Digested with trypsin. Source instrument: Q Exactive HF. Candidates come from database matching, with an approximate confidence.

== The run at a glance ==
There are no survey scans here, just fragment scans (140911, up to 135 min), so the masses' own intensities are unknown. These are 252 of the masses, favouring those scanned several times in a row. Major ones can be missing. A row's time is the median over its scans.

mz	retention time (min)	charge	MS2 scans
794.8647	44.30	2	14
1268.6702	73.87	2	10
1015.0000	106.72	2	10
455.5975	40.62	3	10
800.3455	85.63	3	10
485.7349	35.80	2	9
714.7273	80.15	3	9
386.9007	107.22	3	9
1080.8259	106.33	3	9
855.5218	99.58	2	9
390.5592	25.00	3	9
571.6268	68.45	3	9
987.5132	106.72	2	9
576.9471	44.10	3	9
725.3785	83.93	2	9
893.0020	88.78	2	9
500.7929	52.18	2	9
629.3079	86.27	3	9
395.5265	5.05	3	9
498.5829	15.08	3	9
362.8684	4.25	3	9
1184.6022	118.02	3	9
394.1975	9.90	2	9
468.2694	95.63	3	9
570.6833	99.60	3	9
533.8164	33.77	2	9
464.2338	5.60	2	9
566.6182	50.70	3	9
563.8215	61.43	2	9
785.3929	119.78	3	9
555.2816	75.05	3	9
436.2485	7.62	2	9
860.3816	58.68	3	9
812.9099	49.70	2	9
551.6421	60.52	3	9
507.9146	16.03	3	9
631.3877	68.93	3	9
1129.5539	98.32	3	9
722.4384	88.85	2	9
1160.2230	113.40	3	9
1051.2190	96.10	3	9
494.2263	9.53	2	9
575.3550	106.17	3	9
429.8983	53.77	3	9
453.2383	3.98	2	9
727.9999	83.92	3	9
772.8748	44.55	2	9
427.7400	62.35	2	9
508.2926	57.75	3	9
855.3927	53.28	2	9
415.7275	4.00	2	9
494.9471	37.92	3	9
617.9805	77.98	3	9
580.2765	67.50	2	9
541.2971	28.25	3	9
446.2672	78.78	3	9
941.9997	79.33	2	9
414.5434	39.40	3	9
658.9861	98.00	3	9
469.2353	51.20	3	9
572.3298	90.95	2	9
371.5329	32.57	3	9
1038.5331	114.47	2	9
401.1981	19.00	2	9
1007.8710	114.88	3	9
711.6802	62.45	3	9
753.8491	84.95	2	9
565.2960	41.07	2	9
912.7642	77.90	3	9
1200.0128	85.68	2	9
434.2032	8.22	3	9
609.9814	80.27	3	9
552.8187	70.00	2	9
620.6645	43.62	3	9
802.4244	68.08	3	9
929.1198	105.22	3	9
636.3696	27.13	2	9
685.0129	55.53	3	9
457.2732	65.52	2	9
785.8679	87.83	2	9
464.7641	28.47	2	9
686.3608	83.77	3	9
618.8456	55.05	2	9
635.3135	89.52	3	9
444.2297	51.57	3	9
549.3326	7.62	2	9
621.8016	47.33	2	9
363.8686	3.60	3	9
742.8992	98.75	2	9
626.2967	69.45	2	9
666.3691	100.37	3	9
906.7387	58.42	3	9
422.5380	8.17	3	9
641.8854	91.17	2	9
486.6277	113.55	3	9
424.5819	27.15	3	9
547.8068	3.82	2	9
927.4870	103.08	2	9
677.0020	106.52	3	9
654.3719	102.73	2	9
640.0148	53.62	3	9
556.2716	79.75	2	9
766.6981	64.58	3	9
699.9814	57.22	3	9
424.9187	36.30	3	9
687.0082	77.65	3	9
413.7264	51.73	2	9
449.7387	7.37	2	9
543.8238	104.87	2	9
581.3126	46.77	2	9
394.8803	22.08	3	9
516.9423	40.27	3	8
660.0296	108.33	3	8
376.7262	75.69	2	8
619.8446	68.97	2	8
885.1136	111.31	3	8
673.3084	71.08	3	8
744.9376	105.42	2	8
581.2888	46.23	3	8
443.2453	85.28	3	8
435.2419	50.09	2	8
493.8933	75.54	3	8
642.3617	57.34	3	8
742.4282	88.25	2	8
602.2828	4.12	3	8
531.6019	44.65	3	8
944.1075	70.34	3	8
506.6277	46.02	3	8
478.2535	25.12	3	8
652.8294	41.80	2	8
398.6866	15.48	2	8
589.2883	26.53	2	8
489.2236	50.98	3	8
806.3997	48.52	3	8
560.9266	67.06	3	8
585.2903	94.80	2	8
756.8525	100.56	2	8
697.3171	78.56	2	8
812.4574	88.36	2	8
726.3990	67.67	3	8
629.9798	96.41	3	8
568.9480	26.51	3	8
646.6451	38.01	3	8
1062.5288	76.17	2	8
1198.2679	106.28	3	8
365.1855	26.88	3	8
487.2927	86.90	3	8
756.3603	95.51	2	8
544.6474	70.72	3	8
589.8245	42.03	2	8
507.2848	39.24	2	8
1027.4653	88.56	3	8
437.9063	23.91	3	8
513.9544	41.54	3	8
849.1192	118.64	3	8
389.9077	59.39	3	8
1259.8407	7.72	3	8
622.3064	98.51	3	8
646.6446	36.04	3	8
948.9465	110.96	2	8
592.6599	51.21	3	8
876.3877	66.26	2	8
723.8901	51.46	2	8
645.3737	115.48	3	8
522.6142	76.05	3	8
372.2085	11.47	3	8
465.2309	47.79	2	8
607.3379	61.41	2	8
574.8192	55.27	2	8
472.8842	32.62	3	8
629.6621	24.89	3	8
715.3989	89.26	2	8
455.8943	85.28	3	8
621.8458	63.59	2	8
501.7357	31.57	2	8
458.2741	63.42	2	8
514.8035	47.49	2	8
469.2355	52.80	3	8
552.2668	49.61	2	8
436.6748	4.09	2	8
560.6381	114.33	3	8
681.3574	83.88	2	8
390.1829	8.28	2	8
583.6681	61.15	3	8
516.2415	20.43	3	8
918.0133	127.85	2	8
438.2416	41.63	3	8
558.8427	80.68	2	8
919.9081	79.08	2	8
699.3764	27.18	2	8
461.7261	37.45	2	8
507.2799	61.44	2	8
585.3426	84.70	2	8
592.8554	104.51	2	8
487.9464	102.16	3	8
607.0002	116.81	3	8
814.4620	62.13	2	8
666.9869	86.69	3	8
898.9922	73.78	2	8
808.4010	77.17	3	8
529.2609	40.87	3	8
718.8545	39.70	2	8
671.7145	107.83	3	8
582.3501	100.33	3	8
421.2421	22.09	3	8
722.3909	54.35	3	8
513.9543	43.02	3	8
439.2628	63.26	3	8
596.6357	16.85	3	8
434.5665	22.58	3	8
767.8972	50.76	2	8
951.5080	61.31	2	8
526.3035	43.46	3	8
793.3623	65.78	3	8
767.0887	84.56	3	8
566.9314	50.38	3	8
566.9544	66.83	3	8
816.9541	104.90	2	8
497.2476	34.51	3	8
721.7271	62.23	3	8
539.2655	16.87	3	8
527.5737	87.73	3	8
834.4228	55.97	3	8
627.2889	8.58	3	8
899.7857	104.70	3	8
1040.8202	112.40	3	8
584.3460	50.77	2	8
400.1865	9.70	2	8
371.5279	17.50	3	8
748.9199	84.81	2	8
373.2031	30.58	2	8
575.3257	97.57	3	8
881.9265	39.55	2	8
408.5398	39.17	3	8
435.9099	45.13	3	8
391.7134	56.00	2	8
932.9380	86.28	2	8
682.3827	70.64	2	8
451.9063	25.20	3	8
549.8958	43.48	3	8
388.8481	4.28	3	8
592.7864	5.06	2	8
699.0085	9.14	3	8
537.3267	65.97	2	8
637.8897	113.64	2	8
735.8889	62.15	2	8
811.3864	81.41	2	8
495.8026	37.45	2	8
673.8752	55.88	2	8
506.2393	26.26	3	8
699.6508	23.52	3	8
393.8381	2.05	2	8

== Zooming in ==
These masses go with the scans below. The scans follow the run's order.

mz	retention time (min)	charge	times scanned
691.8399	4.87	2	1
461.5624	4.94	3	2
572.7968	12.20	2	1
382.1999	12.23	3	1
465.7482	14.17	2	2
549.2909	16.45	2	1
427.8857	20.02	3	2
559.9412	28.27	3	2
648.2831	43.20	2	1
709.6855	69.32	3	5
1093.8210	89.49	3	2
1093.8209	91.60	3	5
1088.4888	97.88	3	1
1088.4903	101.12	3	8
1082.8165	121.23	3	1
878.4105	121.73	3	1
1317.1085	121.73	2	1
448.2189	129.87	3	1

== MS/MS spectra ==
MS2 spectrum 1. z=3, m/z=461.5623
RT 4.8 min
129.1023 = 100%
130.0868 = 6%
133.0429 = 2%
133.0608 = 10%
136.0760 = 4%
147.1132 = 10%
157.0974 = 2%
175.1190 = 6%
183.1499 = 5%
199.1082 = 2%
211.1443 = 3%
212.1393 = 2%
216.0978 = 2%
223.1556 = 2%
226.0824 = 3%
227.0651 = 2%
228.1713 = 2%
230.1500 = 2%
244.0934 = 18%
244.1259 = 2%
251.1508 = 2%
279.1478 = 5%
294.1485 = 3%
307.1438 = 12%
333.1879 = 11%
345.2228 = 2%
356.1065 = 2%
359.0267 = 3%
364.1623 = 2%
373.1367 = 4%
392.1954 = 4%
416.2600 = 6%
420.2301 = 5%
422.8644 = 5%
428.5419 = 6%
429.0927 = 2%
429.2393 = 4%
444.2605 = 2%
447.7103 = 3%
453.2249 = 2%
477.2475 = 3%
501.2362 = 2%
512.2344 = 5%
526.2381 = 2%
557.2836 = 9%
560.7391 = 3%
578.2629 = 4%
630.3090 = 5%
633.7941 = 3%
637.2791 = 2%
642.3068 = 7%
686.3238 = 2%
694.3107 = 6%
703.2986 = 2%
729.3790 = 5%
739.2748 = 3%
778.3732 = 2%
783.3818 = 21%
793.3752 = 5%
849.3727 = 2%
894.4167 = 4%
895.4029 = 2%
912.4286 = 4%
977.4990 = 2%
Explained peaks: 147.1132 (y1 +K), 307.1438 (y2 +C(+57.02)), 420.2301 (y3 +L), 557.2836 (y4 +H), 279.1478 (y4²⁺), 686.3238 (y5 +E), 783.3818 (y6 +P), 392.1954 (y6²⁺), 912.4286 (y7 +E), 578.2629 (y9²⁺ +DQ), 642.3068 (y10²⁺ +K), 428.5419 (y10³⁺), 228.1713 (b2 +VK), 129.1023 (y1-H2O), 130.0868 (y1-NH3), 894.4167 (y7-H2O), 895.4029 (y7-NH3), 447.7103 (y7-H2O²⁺), 512.2344 (y8-NH3²⁺), 633.7941 (y10-NH3²⁺), 211.1443 (b2-NH3), 364.1623 (int. PEH), 373.1367 (int. DQE), 477.2475 (int. PEHL), 637.2791 (int. PEHLC(+57.02)), 133.0429 (C(cam) immonium)
ID: VKDQEPEHLC(+57.02)K [very high]

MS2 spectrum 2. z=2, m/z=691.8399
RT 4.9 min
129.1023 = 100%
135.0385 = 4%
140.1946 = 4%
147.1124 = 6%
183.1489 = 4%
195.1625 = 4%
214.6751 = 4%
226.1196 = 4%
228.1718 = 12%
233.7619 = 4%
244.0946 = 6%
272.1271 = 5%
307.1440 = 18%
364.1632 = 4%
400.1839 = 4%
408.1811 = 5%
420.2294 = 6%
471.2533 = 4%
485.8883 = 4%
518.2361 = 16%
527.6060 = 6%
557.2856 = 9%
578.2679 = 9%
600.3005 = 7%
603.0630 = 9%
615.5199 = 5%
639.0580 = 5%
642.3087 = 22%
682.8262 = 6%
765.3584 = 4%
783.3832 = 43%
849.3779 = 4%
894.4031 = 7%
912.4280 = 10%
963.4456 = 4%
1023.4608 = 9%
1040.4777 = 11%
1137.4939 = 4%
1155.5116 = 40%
The same neutral mass as scan 1, at another charge and at about the same time. The peaks in common include scan 1's y1, y2, y3, y4, y6, y7, y9²⁺ and y10²⁺.
Explained peaks: 147.1124 (y1 +K), 307.1440 (y2 +C(+57.02)), 420.2294 (y3 +L), 557.2856 (y4 +H), 783.3832 (y6 +PE), 912.4280 (y7 +E), 1040.4777 (y8 +Q), 1155.5116 (y9 +D), 578.2679 (y9²⁺), 642.3087 (y10²⁺ +K), 228.1718 (b2 +VK), 471.2533 (b4 +DQ), 600.3005 (b5 +E), 963.4456 (b8 +PEH), 129.1023 (y1-H2O), 765.3584 (y6-H2O), 894.4031 (y7-H2O), 1023.4608 (y8-NH3), 1137.4939 (y9-H2O), 682.8262 (precursor-H2O²⁺), 244.0946 (int. DQ), 364.1632 (int. PEH)
ID: VKDQEPEHLC(+57.02)K [very high]

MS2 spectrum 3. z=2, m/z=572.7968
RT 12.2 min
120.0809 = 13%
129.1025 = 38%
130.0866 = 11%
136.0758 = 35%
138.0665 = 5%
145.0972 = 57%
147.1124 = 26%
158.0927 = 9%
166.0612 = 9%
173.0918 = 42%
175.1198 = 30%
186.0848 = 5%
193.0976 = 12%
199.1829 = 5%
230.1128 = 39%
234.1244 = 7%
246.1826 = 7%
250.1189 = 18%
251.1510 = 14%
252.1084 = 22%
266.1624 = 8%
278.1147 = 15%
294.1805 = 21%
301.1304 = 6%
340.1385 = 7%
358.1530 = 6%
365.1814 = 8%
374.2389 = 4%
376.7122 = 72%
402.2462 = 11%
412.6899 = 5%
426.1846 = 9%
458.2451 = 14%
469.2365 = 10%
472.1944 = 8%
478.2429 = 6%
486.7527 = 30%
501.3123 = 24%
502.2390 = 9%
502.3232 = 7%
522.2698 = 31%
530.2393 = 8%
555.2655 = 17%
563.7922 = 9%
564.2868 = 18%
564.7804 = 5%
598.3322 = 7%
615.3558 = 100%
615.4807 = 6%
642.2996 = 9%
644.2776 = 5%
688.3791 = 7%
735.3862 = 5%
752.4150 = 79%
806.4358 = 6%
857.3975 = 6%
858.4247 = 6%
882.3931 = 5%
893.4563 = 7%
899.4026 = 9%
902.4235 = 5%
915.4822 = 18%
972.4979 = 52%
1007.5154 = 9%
Explained peaks: 175.1198 (y1 +R), 402.2462 (y3 +NI), 501.3123 (y4 +V), 615.3558 (y5 +N), 752.4150 (y6 +H), 376.7122 (y6²⁺), 915.4822 (y7 +Y), 458.2451 (y7²⁺), 972.4979 (y8 +G), 486.7527 (y8²⁺), 522.2698 (y9²⁺ +A), 173.0918 (b2 +TA), 230.1128 (b3 +G), 530.2393 (b5 +YH), 644.2776 (b6 +N), 857.3975 (b8 +VN), 158.0927 (y1-NH3), 598.3322 (y5-NH3), 735.3862 (y6-NH3), 478.2429 (y8-NH3²⁺), 145.0972 (a2), 502.2390 (a5), 563.7922 (precursor-H2O²⁺), 564.2868 (precursor-NH3²⁺), 252.1084 (int. HN), 301.1304 (int. YH), 358.1530 (int. GYH), 472.1944 (int. GYHN), 136.0758 (Y immonium)
ID: TAGYHNVNIR [very high]

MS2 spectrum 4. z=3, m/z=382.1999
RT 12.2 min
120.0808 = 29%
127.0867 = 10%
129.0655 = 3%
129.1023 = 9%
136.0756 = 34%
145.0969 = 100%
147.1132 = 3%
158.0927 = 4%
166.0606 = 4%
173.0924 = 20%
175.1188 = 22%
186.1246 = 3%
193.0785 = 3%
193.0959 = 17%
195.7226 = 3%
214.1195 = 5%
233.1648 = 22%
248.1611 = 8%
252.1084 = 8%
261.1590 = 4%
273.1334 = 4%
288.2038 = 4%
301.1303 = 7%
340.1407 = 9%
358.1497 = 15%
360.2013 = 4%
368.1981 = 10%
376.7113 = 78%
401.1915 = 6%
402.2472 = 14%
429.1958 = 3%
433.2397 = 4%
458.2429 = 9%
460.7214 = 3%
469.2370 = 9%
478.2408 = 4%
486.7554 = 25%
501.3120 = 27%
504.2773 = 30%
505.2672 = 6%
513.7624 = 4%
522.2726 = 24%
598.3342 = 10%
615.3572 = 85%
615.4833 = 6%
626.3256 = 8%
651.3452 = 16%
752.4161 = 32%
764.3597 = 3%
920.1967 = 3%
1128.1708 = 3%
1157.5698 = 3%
The same neutral mass as scan 3, in a different charge state and at about the same time. Recurring here: scan 3's y3, y4, y5, y6, y6²⁺, y7²⁺, y8²⁺ and y9²⁺.
Explained peaks: 175.1188 (y1 +R), 288.2038 (y2 +I), 402.2472 (y3 +N), 501.3120 (y4 +V), 615.3572 (y5 +N), 752.4161 (y6 +H), 376.7113 (y6²⁺), 458.2429 (y7²⁺ +Y), 486.7554 (y8²⁺ +G), 522.2726 (y9²⁺ +A), 173.0924 (b2 +TA), 429.1958 (b8²⁺), 158.0927 (y1-NH3), 598.3342 (y5-NH3), 368.1981 (y6-NH3²⁺), 478.2408 (y8-NH3²⁺), 513.7624 (y9-NH3²⁺), 145.0969 (a2), 129.0655 (int. AG), 186.1246 (int. NV-CO), 214.1195 (int. NV), 252.1084 (int. HN), 273.1334 (int. YH-CO), 301.1303 (int. YH), 358.1497 (int. GYH), 136.0756 (Y immonium)
ID: TAGYHNVNIR [very high]

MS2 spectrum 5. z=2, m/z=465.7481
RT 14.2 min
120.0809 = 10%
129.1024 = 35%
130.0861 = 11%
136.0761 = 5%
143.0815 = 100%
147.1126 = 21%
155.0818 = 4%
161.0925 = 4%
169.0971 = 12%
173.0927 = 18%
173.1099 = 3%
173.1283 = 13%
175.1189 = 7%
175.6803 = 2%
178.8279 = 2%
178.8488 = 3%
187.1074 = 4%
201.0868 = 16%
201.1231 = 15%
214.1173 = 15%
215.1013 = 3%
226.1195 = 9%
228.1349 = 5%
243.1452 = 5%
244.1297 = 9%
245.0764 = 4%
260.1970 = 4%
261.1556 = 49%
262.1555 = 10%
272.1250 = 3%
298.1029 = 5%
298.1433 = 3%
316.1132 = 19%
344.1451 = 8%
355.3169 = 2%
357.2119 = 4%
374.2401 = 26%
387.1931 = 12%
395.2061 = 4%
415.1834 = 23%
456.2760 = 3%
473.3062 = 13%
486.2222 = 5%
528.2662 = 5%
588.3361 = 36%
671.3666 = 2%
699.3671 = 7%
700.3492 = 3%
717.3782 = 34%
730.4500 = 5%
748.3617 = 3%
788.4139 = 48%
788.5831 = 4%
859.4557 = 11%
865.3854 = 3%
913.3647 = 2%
Explained peaks: 147.1126 (y1 +K), 261.1556 (y2 +N), 374.2401 (y3 +I), 473.3062 (y4 +V), 588.3361 (y5 +D), 717.3782 (y6 +E), 788.4139 (y7 +A), 859.4557 (y8 +A), 143.0815 (b2 +AA), 214.1173 (b3 +A), 129.1024 (y1-H2O), 130.0861 (y1-NH3), 243.1452 (y2-H2O), 244.1297 (y2-NH3), 357.2119 (y3-NH3), 699.3671 (y6-H2O), 700.3492 (y6-NH3), 173.0927 (int. AE-CO), 187.1074 (int. DV-CO), 201.0868 (int. AE), 215.1013 (int. DV), 228.1349 (int. IN), 245.0764 (int. ED), 272.1250 (int. AAE), 298.1029 (int. AED-H2O), 316.1132 (int. AED), 344.1451 (int. EDV), 415.1834 (int. AEDV)
ID: AAAEDVINK [very high]

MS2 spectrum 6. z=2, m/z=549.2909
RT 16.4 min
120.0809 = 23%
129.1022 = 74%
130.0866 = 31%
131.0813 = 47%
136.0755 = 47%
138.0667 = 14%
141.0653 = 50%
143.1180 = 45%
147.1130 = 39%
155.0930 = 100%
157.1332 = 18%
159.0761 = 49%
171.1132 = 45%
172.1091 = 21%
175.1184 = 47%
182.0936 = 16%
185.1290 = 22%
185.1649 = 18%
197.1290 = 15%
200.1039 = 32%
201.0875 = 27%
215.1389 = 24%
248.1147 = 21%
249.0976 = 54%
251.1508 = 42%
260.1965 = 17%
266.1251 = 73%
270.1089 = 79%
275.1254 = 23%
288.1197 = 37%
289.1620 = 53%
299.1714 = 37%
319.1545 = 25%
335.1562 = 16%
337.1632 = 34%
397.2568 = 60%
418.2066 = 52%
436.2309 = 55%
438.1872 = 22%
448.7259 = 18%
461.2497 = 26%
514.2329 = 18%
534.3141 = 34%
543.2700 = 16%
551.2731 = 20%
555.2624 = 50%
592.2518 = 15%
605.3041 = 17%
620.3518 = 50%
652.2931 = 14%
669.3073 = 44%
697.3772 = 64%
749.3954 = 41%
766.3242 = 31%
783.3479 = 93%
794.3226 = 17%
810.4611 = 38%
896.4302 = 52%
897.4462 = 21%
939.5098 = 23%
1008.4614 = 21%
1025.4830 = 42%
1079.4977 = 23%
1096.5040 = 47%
Explained peaks: 147.1130 (y1 +K), 260.1965 (y2 +L), 397.2568 (y3 +H), 534.3141 (y4 +H), 697.3772 (y5 +Y), 810.4611 (y6 +I), 939.5098 (y7 +E), 159.0761 (b2 +GT), 288.1197 (b3 +E), 129.1022 (y1-H2O), 130.0866 (y1-NH3), 461.2497 (y7-H2O²⁺), 141.0653 (b2-H2O), 270.1089 (b3-H2O), 131.0813 (a2), 438.1872 (int. YHH), 551.2731 (int. IYHH), 136.0755 (Y immonium)
ID: GTEIYHHLK [very high]

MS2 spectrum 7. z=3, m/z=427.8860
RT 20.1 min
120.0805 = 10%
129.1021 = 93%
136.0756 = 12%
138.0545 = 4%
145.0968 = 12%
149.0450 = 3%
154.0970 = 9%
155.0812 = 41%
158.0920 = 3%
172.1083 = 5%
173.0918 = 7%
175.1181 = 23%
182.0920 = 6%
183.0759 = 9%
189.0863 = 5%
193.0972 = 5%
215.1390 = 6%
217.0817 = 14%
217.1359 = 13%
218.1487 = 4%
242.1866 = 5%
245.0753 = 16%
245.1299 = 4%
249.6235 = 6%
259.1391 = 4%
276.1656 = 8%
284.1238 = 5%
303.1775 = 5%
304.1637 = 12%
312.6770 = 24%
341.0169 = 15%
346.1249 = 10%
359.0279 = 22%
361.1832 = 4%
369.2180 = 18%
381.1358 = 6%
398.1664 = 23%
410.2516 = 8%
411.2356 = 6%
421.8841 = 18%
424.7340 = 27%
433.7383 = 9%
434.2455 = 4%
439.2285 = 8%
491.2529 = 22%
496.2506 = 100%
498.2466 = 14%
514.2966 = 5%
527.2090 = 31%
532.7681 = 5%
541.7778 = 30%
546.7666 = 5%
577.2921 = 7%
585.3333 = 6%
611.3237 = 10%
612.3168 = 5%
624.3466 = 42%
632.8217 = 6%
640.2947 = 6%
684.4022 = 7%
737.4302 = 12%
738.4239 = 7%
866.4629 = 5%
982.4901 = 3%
Explained peaks: no ion series assigned
ID: no reliable match

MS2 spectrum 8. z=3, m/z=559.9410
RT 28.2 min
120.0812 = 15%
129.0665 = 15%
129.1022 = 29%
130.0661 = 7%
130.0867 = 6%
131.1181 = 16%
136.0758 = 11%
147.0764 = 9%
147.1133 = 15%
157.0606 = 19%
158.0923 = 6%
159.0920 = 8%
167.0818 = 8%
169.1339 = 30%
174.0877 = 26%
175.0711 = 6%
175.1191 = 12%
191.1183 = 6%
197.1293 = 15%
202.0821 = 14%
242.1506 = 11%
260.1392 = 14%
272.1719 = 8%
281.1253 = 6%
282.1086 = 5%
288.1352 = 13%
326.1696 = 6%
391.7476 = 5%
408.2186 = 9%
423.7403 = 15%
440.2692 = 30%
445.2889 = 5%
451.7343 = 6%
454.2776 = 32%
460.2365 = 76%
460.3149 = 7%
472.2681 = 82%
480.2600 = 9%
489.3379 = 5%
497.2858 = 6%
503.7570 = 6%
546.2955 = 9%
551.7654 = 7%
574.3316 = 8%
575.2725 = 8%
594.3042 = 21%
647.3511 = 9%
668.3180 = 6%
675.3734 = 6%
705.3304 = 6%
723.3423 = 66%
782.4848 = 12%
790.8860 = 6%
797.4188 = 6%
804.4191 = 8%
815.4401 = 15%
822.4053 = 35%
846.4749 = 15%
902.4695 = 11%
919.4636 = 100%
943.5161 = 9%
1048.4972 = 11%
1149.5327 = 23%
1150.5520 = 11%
Explained peaks: 175.1191 (y1 +R), 445.2889 (y4 +AKA), 574.3316 (y5 +E), 675.3734 (y6 +T), 804.4191 (y7 +E), 919.4636 (y8 +D), 460.2365 (y8²⁺), 1048.4972 (y9 +E), 1149.5327 (y10 +T), 575.2725 (y10²⁺), 668.3180 (y11²⁺ +W), 242.1506 (b2 +IQ), 158.0923 (y1-NH3), 326.1696 (b3-NH3), 159.0920 (W immonium)
ID: IQTWTEDETEAKAR [very high]

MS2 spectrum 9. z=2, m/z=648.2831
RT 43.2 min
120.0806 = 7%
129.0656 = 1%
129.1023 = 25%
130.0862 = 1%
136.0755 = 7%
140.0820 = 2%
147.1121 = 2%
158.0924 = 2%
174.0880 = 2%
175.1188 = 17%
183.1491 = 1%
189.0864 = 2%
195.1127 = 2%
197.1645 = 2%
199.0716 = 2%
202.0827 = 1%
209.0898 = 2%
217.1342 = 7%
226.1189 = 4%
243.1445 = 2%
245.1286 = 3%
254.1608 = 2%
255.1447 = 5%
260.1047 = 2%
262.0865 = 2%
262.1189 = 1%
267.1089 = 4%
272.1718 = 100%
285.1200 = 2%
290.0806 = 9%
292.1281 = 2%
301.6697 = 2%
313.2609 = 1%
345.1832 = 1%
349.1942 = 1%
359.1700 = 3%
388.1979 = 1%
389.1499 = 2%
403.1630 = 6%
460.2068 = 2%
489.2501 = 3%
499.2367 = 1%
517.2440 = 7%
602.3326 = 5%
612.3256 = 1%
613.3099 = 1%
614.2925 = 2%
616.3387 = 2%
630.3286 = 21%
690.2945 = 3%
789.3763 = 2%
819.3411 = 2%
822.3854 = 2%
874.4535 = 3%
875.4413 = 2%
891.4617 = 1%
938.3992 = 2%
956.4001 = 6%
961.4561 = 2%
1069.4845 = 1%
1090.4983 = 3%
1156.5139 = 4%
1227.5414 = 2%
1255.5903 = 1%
Explained peaks: 147.1121 (y1 +K), 349.1942 (y3 +MA), 822.3854 (y7), 129.1023 (y1-H2O), 130.0862 (y1-NH3), 199.0716 (b2-H2O), 189.0864 (a2)
ID: DTEQADTWMAK [low]

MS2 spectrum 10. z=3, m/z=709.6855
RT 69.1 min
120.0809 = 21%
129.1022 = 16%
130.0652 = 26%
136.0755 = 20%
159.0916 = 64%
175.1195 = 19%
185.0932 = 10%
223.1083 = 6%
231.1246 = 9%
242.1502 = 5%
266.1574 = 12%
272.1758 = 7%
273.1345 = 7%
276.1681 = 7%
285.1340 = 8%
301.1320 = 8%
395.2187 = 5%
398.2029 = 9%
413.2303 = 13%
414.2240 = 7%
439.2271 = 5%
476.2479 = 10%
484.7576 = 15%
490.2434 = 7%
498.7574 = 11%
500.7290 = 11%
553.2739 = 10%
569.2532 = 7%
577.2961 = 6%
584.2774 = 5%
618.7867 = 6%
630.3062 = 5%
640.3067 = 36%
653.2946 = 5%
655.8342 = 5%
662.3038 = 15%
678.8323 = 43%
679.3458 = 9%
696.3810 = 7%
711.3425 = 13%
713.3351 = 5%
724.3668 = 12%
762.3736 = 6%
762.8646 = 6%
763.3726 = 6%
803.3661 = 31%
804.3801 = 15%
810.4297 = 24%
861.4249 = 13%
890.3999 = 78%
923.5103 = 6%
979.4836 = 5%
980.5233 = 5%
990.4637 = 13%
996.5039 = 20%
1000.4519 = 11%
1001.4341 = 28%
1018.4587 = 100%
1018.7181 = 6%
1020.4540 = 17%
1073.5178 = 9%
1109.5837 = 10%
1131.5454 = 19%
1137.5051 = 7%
Explained peaks: 175.1195 (y1 +R), 276.1681 (y2 +T), 439.2271 (y3 +Y), 553.2739 (y4 +N), 640.3067 (y5 +S), 803.3661 (y6 +Y), 890.3999 (y7 +S), 1018.4587 (y8 +Q), 1131.5454 (y9 +L), 266.1574 (b2 +KH), 413.2303 (b3 +F), 696.3810 (b6 +PSV), 810.4297 (b7 +N), 996.5039 (b8 +W), 498.7574 (b8²⁺), 1109.5837 (b9 +L), 1000.4519 (y8-H2O), 1001.4341 (y8-NH3), 500.7290 (y8-H2O²⁺), 395.2187 (b3-H2O), 979.4836 (b8-NH3), 490.2434 (b8-NH3²⁺), 185.0932 (int. PS), 242.1502 (int. LQ), 273.1345 (int. NW-CO), 285.1340 (int. HF), 301.1320 (int. NW), 398.2029 (int. PSVN), 120.0809 (F immonium), 136.0755 (Y immonium), 159.0916 (W immonium)
ID: KHFPSVNWLQSYSNYTR [very high]

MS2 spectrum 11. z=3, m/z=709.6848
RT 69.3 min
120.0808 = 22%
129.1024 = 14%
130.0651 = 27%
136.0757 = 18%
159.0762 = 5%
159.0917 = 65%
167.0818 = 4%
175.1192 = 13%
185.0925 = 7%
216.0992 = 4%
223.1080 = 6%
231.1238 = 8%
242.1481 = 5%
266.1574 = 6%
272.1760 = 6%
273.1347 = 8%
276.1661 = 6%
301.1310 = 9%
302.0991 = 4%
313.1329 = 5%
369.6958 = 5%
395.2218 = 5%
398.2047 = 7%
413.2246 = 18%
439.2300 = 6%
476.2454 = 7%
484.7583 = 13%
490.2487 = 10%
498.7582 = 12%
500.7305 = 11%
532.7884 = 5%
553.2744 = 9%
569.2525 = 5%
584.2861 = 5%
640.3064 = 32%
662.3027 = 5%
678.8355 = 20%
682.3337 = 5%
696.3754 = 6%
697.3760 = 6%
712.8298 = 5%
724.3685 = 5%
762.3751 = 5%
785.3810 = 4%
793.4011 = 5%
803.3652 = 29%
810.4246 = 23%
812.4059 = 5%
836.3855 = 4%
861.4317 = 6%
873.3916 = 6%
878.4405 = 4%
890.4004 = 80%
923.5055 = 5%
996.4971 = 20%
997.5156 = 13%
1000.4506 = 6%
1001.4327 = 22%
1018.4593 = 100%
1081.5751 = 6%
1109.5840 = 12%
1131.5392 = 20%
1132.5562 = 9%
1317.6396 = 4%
Same precursor as scan 10 and at about the same time. Shared peaks include that scan's y2, y3, y4, y5, y6, y7, y8 and y9.
Explained peaks: 175.1192 (y1 +R), 276.1661 (y2 +T), 439.2300 (y3 +Y), 553.2744 (y4 +N), 640.3064 (y5 +S), 803.3652 (y6 +Y), 890.4004 (y7 +S), 1018.4593 (y8 +Q), 1131.5392 (y9 +L), 1317.6396 (y10 +W), 266.1574 (b2 +KH), 413.2246 (b3 +F), 696.3754 (b6 +PSV), 810.4246 (b7 +N), 996.4971 (b8 +W), 498.7582 (b8²⁺), 1109.5840 (b9 +L), 1000.4506 (y8-H2O), 1001.4327 (y8-NH3), 500.7305 (y8-H2O²⁺), 395.2218 (b3-H2O), 793.4011 (b7-NH3), 490.2487 (b8-NH3²⁺), 836.3855 (b14-NH3²⁺), 167.0818 (int. PS-H2O), 185.0925 (int. PS), 216.0992 (int. QS), 242.1481 (int. LQ), 273.1347 (int. NW-CO), 301.1310 (int. NW), 398.2047 (int. PSVN), 584.2861 (int. PSVNW), 120.0808 (F immonium), 136.0757 (Y immonium), 159.0917 (W immonium)
ID: KHFPSVNWLQSYSNYTR [very high]

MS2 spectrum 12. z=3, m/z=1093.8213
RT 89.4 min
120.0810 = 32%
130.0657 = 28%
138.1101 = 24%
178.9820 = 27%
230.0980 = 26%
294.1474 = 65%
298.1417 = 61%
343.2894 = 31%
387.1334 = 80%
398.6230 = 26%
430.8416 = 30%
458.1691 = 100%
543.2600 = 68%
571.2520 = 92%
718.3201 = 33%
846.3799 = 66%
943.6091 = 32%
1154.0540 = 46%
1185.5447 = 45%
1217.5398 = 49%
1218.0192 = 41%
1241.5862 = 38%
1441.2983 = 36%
Explained peaks: 294.1474 (y2 +M(+15.99)K), 1217.5398 (y21²⁺), 387.1334 (b3 +C(+57.02)PE), 458.1691 (b4 +A), 571.2520 (b5 +L), 718.3201 (b6 +F), 846.3799 (b7 +Q), 1185.5447 (y21-CH4SO²⁺), 230.0980 (a2), 543.2600 (a5), 298.1417 (int. PEA), 120.0810 (F immonium)
ID: C(+57.02)PEALFQPSFLGM(+15.99)ESC(+57.02)GLHETTYNSIM(+15.99)K [low]

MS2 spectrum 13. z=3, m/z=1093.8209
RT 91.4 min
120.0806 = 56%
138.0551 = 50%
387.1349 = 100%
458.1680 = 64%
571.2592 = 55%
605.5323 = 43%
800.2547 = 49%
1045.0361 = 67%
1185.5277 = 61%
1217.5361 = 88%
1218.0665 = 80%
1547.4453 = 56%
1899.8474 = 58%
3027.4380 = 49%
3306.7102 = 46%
Explained peaks: 1217.5361 (y21²⁺), 387.1349 (b3 +C(+57.02)PE), 458.1680 (b4 +A), 571.2592 (b5 +L), 120.0806 (F immonium)
ID: C(+57.02)PEALFQPSFLGM(+15.99)ESC(+57.02)GLHETTYNSIM(+15.99)K [low]

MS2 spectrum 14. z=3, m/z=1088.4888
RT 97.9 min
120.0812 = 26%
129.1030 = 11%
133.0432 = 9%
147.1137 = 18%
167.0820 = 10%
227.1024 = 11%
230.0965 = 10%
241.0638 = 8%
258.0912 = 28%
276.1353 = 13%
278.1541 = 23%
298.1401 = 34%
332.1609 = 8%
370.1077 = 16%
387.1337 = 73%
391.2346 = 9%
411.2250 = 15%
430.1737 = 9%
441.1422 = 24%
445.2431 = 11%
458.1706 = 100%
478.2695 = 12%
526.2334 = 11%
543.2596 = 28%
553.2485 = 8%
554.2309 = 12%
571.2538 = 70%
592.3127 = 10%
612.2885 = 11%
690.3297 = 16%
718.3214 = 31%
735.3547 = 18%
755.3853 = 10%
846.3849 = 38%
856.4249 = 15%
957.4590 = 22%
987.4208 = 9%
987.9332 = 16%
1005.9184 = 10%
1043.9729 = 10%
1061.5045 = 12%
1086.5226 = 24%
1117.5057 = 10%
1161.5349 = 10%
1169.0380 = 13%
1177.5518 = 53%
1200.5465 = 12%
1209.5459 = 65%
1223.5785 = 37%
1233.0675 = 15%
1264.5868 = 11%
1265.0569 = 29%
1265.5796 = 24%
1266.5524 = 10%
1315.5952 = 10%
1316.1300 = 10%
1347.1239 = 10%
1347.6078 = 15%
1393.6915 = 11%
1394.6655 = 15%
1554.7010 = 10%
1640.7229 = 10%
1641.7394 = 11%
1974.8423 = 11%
Explained peaks: 147.1137 (y1 +K), 278.1541 (y2 +M), 391.2346 (y3 +I), 478.2695 (y4 +S), 592.3127 (y5 +N), 755.3853 (y6 +Y), 856.4249 (y7 +T), 957.4590 (y8 +T), 1086.5226 (y9 +E), 1223.5785 (y10 +H), 612.2885 (y10²⁺), 1393.6915 (y12 +GL), 1640.7229 (y14 +SC(+57.02)), 987.4208 (y17²⁺ +GM(+15.99)E), 1043.9729 (y18²⁺ +L), 1117.5057 (y19²⁺ +F), 1209.5459 (y21²⁺ +PS), 1347.1239 (y23²⁺ +FQ), 258.0912 (b2 +C(+57.02)P), 387.1337 (b3 +E), 458.1706 (b4 +A), 571.2538 (b5 +L), 718.3214 (b6 +F), 846.3849 (b7 +Q), 1177.5518 (b10 +PSF), 129.1030 (y1-H2O), 1200.5465 (y21-H2O²⁺), 1264.5868 (y22-H2O²⁺), 1265.0569 (y22-NH3²⁺), 1394.6655 (y24-H2O²⁺), 553.2485 (b5-H2O), 133.0432 (a1), 230.0965 (a2), 430.1737 (a4), 543.2596 (a5), 690.3297 (a6), 227.1024 (int. PE), 276.1353 (int. FQ), 298.1401 (int. PEA), 332.1609 (int. PSF), 411.2250 (int. PEAL), 445.2431 (int. PSFL), 120.0812 (F immonium), 1641.7394 (y14 13C)
ID: C(+57.02)PEALFQPSFLGM(+15.99)ESC(+57.02)GLHETTYNSIMK [very high]

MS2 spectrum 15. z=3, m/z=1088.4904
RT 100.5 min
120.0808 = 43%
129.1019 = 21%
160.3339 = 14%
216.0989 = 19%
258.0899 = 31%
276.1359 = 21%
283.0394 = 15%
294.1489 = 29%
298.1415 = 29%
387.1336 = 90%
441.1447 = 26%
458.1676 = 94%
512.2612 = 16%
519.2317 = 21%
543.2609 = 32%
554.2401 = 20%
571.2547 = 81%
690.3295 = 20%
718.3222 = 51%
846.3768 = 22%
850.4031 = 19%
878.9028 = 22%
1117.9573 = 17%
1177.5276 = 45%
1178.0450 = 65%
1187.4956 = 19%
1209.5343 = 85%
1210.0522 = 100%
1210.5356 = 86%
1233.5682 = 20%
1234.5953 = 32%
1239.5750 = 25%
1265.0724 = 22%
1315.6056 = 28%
The same precursor as scan 14, but 3 min later. A modification may sit on another residue here, which would move the fragments between the two sites. The peaks in common include that scan's b2, b3, b4, b5, b6, b7, b10 and y21²⁺.
Explained peaks: 294.1489 (y2 +M(+15.99)K), 1239.5750 (y10), 1209.5343 (y21²⁺), 258.0899 (b2 +C(+57.02)P), 387.1336 (b3 +E), 458.1676 (b4 +A), 571.2547 (b5 +L), 718.3222 (b6 +F), 846.3768 (b7 +Q), 1177.5276 (b10 +PSF), 129.1019 (y1-H2O), 276.1359 (y2-H2O), 1265.0724 (y22-NH3²⁺), 1187.4956 (b21-H2O²⁺), 543.2609 (a5), 690.3295 (a6), 298.1415 (int. PEA), 120.0808 (F immonium)
ID: C(+57.02)PEALFQPSFLGMESC(+57.02)GLHETTYNSIM(+15.99)K [high]

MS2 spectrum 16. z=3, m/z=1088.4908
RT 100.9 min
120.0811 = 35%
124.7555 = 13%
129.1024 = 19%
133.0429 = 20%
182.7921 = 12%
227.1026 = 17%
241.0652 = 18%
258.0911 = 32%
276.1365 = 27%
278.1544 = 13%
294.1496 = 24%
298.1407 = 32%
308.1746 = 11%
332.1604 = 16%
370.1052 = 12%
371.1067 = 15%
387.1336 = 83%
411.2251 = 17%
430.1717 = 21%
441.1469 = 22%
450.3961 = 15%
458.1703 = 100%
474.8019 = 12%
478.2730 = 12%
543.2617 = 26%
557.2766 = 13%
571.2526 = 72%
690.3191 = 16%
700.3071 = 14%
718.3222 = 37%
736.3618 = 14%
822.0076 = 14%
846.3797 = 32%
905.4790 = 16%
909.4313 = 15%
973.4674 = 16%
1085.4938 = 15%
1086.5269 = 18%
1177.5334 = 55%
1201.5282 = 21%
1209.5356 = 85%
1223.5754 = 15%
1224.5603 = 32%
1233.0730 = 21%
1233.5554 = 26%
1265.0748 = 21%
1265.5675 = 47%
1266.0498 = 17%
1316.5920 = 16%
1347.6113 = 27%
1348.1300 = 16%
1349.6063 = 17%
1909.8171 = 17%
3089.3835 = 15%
Same precursor as scan 15 and at about the same time. A modification may sit on another residue here, which would move the fragments between the two sites. Shared peaks include that scan's b2, b3, b4, b5, b6, b7, b10 and y21²⁺.
Explained peaks: 278.1544 (y2 +MK), 478.2730 (y4 +SI), 1086.5269 (y9), 1223.5754 (y10 +H), 1209.5356 (y21²⁺), 258.0911 (b2 +C(+57.02)P), 387.1336 (b3 +E), 458.1703 (b4 +A), 571.2526 (b5 +L), 718.3222 (b6 +F), 846.3797 (b7 +Q), 1177.5334 (b10 +PSF), 129.1024 (y1-H2O), 1265.0748 (y22-NH3²⁺), 700.3071 (b6-H2O), 1909.8171 (b17-H2O), 133.0429 (a1), 543.2617 (a5), 227.1026 (int. PE), 276.1365 (int. FQ), 298.1407 (int. PEA), 308.1746 (int. GLH), 332.1604 (int. PSF), 411.2251 (int. PEAL), 120.0811 (F immonium), 1265.5675 (y22-NH3²⁺ 13C)
ID: C(+57.02)PEALFQPSFLGM(+15.99)ESC(+57.02)GLHETTYNSIMK [high]

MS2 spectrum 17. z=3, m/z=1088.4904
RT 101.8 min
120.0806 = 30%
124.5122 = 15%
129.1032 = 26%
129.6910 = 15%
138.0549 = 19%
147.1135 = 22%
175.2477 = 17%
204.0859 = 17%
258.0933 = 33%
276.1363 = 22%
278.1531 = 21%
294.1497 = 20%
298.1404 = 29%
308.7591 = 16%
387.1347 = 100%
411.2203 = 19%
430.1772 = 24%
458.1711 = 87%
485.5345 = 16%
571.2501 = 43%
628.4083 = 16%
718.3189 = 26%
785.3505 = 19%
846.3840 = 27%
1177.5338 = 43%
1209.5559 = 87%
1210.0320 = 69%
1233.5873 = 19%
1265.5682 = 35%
Explained peaks: 147.1135 (y1 +K), 278.1531 (y2 +M), 1209.5559 (y21²⁺), 258.0933 (b2 +C(+57.02)P), 387.1347 (b3 +E), 458.1711 (b4 +A), 571.2501 (b5 +L), 718.3189 (b6 +F), 846.3840 (b7 +Q), 1177.5338 (b10 +PSF), 129.1032 (y1-H2O), 430.1772 (a4), 276.1363 (int. FQ), 298.1404 (int. PEA), 120.0806 (F immonium)
ID: C(+57.02)PEALFQPSFLGM(+15.99)ESC(+57.02)GLHETTYNSIMK [low]; else C(+57.02)PEALFQPSFLGMESC(+57.02)GLHETTYNSIM(+15.99)K [very low]; else C(+57.02)PEALFQPSFLGMESC(+57.02)GLH(+15.99)ETTYNSIMK [very low]
Too few site-determining ions to place the modification firmly.

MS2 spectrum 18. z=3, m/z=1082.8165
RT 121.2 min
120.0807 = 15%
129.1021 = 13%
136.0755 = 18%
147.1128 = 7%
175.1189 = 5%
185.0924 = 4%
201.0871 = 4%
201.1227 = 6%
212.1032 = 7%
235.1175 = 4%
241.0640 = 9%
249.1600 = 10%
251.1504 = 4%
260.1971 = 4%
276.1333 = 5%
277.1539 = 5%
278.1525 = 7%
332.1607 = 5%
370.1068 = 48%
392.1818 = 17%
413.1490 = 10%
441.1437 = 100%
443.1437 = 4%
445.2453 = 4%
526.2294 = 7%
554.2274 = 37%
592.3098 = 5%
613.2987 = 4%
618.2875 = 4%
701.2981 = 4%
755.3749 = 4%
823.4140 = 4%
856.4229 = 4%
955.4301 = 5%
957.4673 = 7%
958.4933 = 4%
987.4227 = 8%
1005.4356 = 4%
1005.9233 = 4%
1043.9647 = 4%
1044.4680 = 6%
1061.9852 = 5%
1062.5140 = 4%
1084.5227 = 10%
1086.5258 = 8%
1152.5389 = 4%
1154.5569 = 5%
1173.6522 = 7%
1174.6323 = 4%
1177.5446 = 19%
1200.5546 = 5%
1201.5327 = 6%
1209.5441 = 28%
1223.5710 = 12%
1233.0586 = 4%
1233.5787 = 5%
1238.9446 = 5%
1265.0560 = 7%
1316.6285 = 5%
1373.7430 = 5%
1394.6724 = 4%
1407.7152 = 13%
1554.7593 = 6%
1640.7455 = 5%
Against scan 14, this peptide measures about 17.02 Da lighter. Recurring here: scan 14's y6, y7, y8, y10, y14, y17²⁺, y18²⁺ and y21²⁺. Shifted by that mass: that scan's b3 to 370.1068, b4 to 441.1437, b5 to 554.2274, b6 to 701.2981.
Explained peaks: 147.1128 (y1 +K), 278.1525 (y2 +M), 592.3098 (y5 +NSI), 755.3749 (y6 +Y), 856.4229 (y7 +T), 957.4673 (y8 +T), 1223.5710 (y10 +HE), 1640.7455 (y14), 987.4227 (y17²⁺ +GM(+15.99)E), 1043.9647 (y18²⁺ +L), 1209.5441 (y21²⁺ +PSF), 241.0640 (b2 +C(+39.99)P), 370.1068 (b3 +E), 441.1437 (b4 +A), 554.2274 (b5 +L), 701.2981 (b6 +F), 129.1021 (y1-H2O), 955.4301 (y17-CH4SO²⁺), 1177.5446 (y21-CH4SO²⁺), 1265.0560 (y22-NH3²⁺), 413.1490 (a4), 526.2294 (a5), 185.0924 (int. PS), 201.0871 (int. EA), 201.1227 (int. SI), 251.1504 (int. LH), 276.1333 (int. FQ), 332.1607 (int. PSF), 445.2453 (int. PSFL), 120.0807 (F immonium), 136.0755 (Y immonium), 1044.4680 (y18²⁺ 13C)
ID: C(+39.99)PEALFQPSFLGM(+15.99)ESC(+57.02)GLHETTYNSIMK [moderate]

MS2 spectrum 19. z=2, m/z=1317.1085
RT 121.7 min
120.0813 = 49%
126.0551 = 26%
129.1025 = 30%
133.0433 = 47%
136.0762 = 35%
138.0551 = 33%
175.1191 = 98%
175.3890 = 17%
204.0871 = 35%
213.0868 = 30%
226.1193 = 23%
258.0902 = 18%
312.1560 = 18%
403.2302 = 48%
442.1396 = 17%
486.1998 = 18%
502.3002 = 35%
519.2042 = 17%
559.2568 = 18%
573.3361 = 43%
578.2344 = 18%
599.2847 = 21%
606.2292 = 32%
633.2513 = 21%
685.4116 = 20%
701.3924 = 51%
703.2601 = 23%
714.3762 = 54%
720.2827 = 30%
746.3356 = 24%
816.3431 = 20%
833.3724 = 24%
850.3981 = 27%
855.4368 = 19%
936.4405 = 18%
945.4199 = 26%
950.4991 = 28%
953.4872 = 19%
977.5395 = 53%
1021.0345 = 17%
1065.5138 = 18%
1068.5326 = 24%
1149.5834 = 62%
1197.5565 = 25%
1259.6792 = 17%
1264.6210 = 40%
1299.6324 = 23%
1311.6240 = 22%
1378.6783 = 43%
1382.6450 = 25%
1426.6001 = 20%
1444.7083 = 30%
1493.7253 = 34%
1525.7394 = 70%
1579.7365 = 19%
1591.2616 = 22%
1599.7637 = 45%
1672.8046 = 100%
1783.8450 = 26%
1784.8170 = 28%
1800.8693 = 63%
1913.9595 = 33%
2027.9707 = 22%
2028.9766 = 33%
Explained peaks: 175.1191 (y1 +R), 403.2302 (y3 +LD), 502.3002 (y4 +V), 573.3361 (y5 +A), 701.3924 (y6 +Q), 977.5395 (y8 +YI), 1149.5834 (y10 +GD), 1264.6210 (y11 +D), 1378.6783 (y12 +N), 1525.7394 (y13 +F), 1672.8046 (y14 +F), 1800.8693 (y15 +Q), 1913.9595 (y16 +L), 2027.9707 (y17 +N), 606.2292 (b5), 720.2827 (b6 +N), 833.3724 (b7 +L), 1783.8450 (y15-NH3), 442.1396 (b4-NH3), 703.2601 (b6-NH3), 816.3431 (b7-NH3), 258.0902 (int. PC(+57.02)), 519.2042 (int. PC(+57.02)NF), 633.2513 (int. PC(+57.02)NFN), 746.3356 (int. PC(+57.02)NFNL), 120.0813 (F immonium), 133.0433 (C(cam) immonium), 136.0762 (Y immonium), 2028.9766 (y17 13C)
ID: SPC(+57.02)NFNLQFFNDGDYIQAVLDR [very high]

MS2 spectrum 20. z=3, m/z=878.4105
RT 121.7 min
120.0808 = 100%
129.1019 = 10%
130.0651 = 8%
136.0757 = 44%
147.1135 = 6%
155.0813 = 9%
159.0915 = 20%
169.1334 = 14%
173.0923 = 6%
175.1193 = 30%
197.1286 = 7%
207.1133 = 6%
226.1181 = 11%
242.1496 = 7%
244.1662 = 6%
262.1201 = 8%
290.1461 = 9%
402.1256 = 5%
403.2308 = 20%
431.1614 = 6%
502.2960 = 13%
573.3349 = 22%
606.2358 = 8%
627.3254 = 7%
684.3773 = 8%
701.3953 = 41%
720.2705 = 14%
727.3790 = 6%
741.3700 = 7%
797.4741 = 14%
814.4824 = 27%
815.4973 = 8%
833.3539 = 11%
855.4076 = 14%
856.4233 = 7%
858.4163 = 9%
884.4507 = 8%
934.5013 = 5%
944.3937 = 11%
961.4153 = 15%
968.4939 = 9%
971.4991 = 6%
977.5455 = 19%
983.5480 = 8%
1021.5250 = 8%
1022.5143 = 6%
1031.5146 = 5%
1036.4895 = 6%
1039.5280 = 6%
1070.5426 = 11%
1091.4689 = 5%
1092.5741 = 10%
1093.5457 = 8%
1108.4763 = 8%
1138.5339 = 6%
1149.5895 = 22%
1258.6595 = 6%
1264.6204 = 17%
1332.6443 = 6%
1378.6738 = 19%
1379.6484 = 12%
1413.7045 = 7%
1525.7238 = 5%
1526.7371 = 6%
Same neutral mass as scan 19, in a different charge state and at about the same time. Recurring here: that scan's y4, y5, y6, y8, y10, y11, y12 and y13.
Explained peaks: 175.1193 (y1 +R), 290.1461 (y2 +D), 403.2308 (y3 +L), 502.2960 (y4 +V), 573.3349 (y5 +A), 701.3953 (y6 +Q), 814.4824 (y7 +I), 977.5455 (y8 +Y), 1092.5741 (y9 +D), 1149.5895 (y10 +G), 1264.6204 (y11 +D), 1378.6738 (y12 +N), 1525.7238 (y13 +F), 606.2358 (b5), 720.2705 (b6 +N), 833.3539 (b7 +L), 961.4153 (b8 +Q), 1108.4763 (b9 +F), 684.3773 (y6-NH3), 944.3937 (b8-NH3), 1091.4689 (b9-NH3), 242.1496 (int. LQ), 262.1201 (int. NF), 402.1256 (int. NDGD), 120.0808 (F immonium), 136.0757 (Y immonium), 1526.7371 (y13 13C)
ID: SPC(+57.02)NFNLQFFNDGDYIQAVLDR [very high]

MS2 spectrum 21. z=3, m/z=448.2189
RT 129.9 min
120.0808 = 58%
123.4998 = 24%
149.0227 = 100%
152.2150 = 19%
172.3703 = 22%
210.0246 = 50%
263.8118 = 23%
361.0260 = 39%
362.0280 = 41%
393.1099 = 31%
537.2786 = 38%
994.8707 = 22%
Explained peaks: 537.2786 (y10²⁺)
ID: DGPVGMPSQTTPR [low]

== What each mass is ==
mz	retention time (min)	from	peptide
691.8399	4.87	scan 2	VKDQEPEHLC(+57.02)K
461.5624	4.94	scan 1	VKDQEPEHLC(+57.02)K
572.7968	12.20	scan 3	TAGYHNVNIR
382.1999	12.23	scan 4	TAGYHNVNIR
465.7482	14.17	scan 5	AAAEDVINK
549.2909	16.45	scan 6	GTEIYHHLK
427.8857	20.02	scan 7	unassigned
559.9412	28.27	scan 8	IQTWTEDETEAKAR
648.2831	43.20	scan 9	DTEQADTWMAK (only a guess)
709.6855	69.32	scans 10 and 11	KHFPSVNWLQSYSNYTR
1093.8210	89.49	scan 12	C(+57.02)PEALFQPSFLGM(+15.99)ESC(+57.02)GLHETTYNSIM(+15.99)K (uncertain)
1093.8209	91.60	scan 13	C(+57.02)PEALFQPSFLGM(+15.99)ESC(+57.02)GLHETTYNSIM(+15.99)K (uncertain)
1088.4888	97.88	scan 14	C(+57.02)PEALFQPSFLGM(+15.99)ESC(+57.02)GLHETTYNSIMK
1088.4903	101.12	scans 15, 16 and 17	C(+57.02)PEALFQPSFLGMESC(+57.02)GLHETTYNSIM(+15.99)K
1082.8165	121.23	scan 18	C(+39.99)PEALFQPSFLGM(+15.99)ESC(+57.02)GLHETTYNSIMK (uncertain)
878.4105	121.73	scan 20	SPC(+57.02)NFNLQFFNDGDYIQAVLDR
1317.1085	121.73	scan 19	SPC(+57.02)NFNLQFFNDGDYIQAVLDR
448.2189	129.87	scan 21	DGPVGMPSQTTPR (only a guess)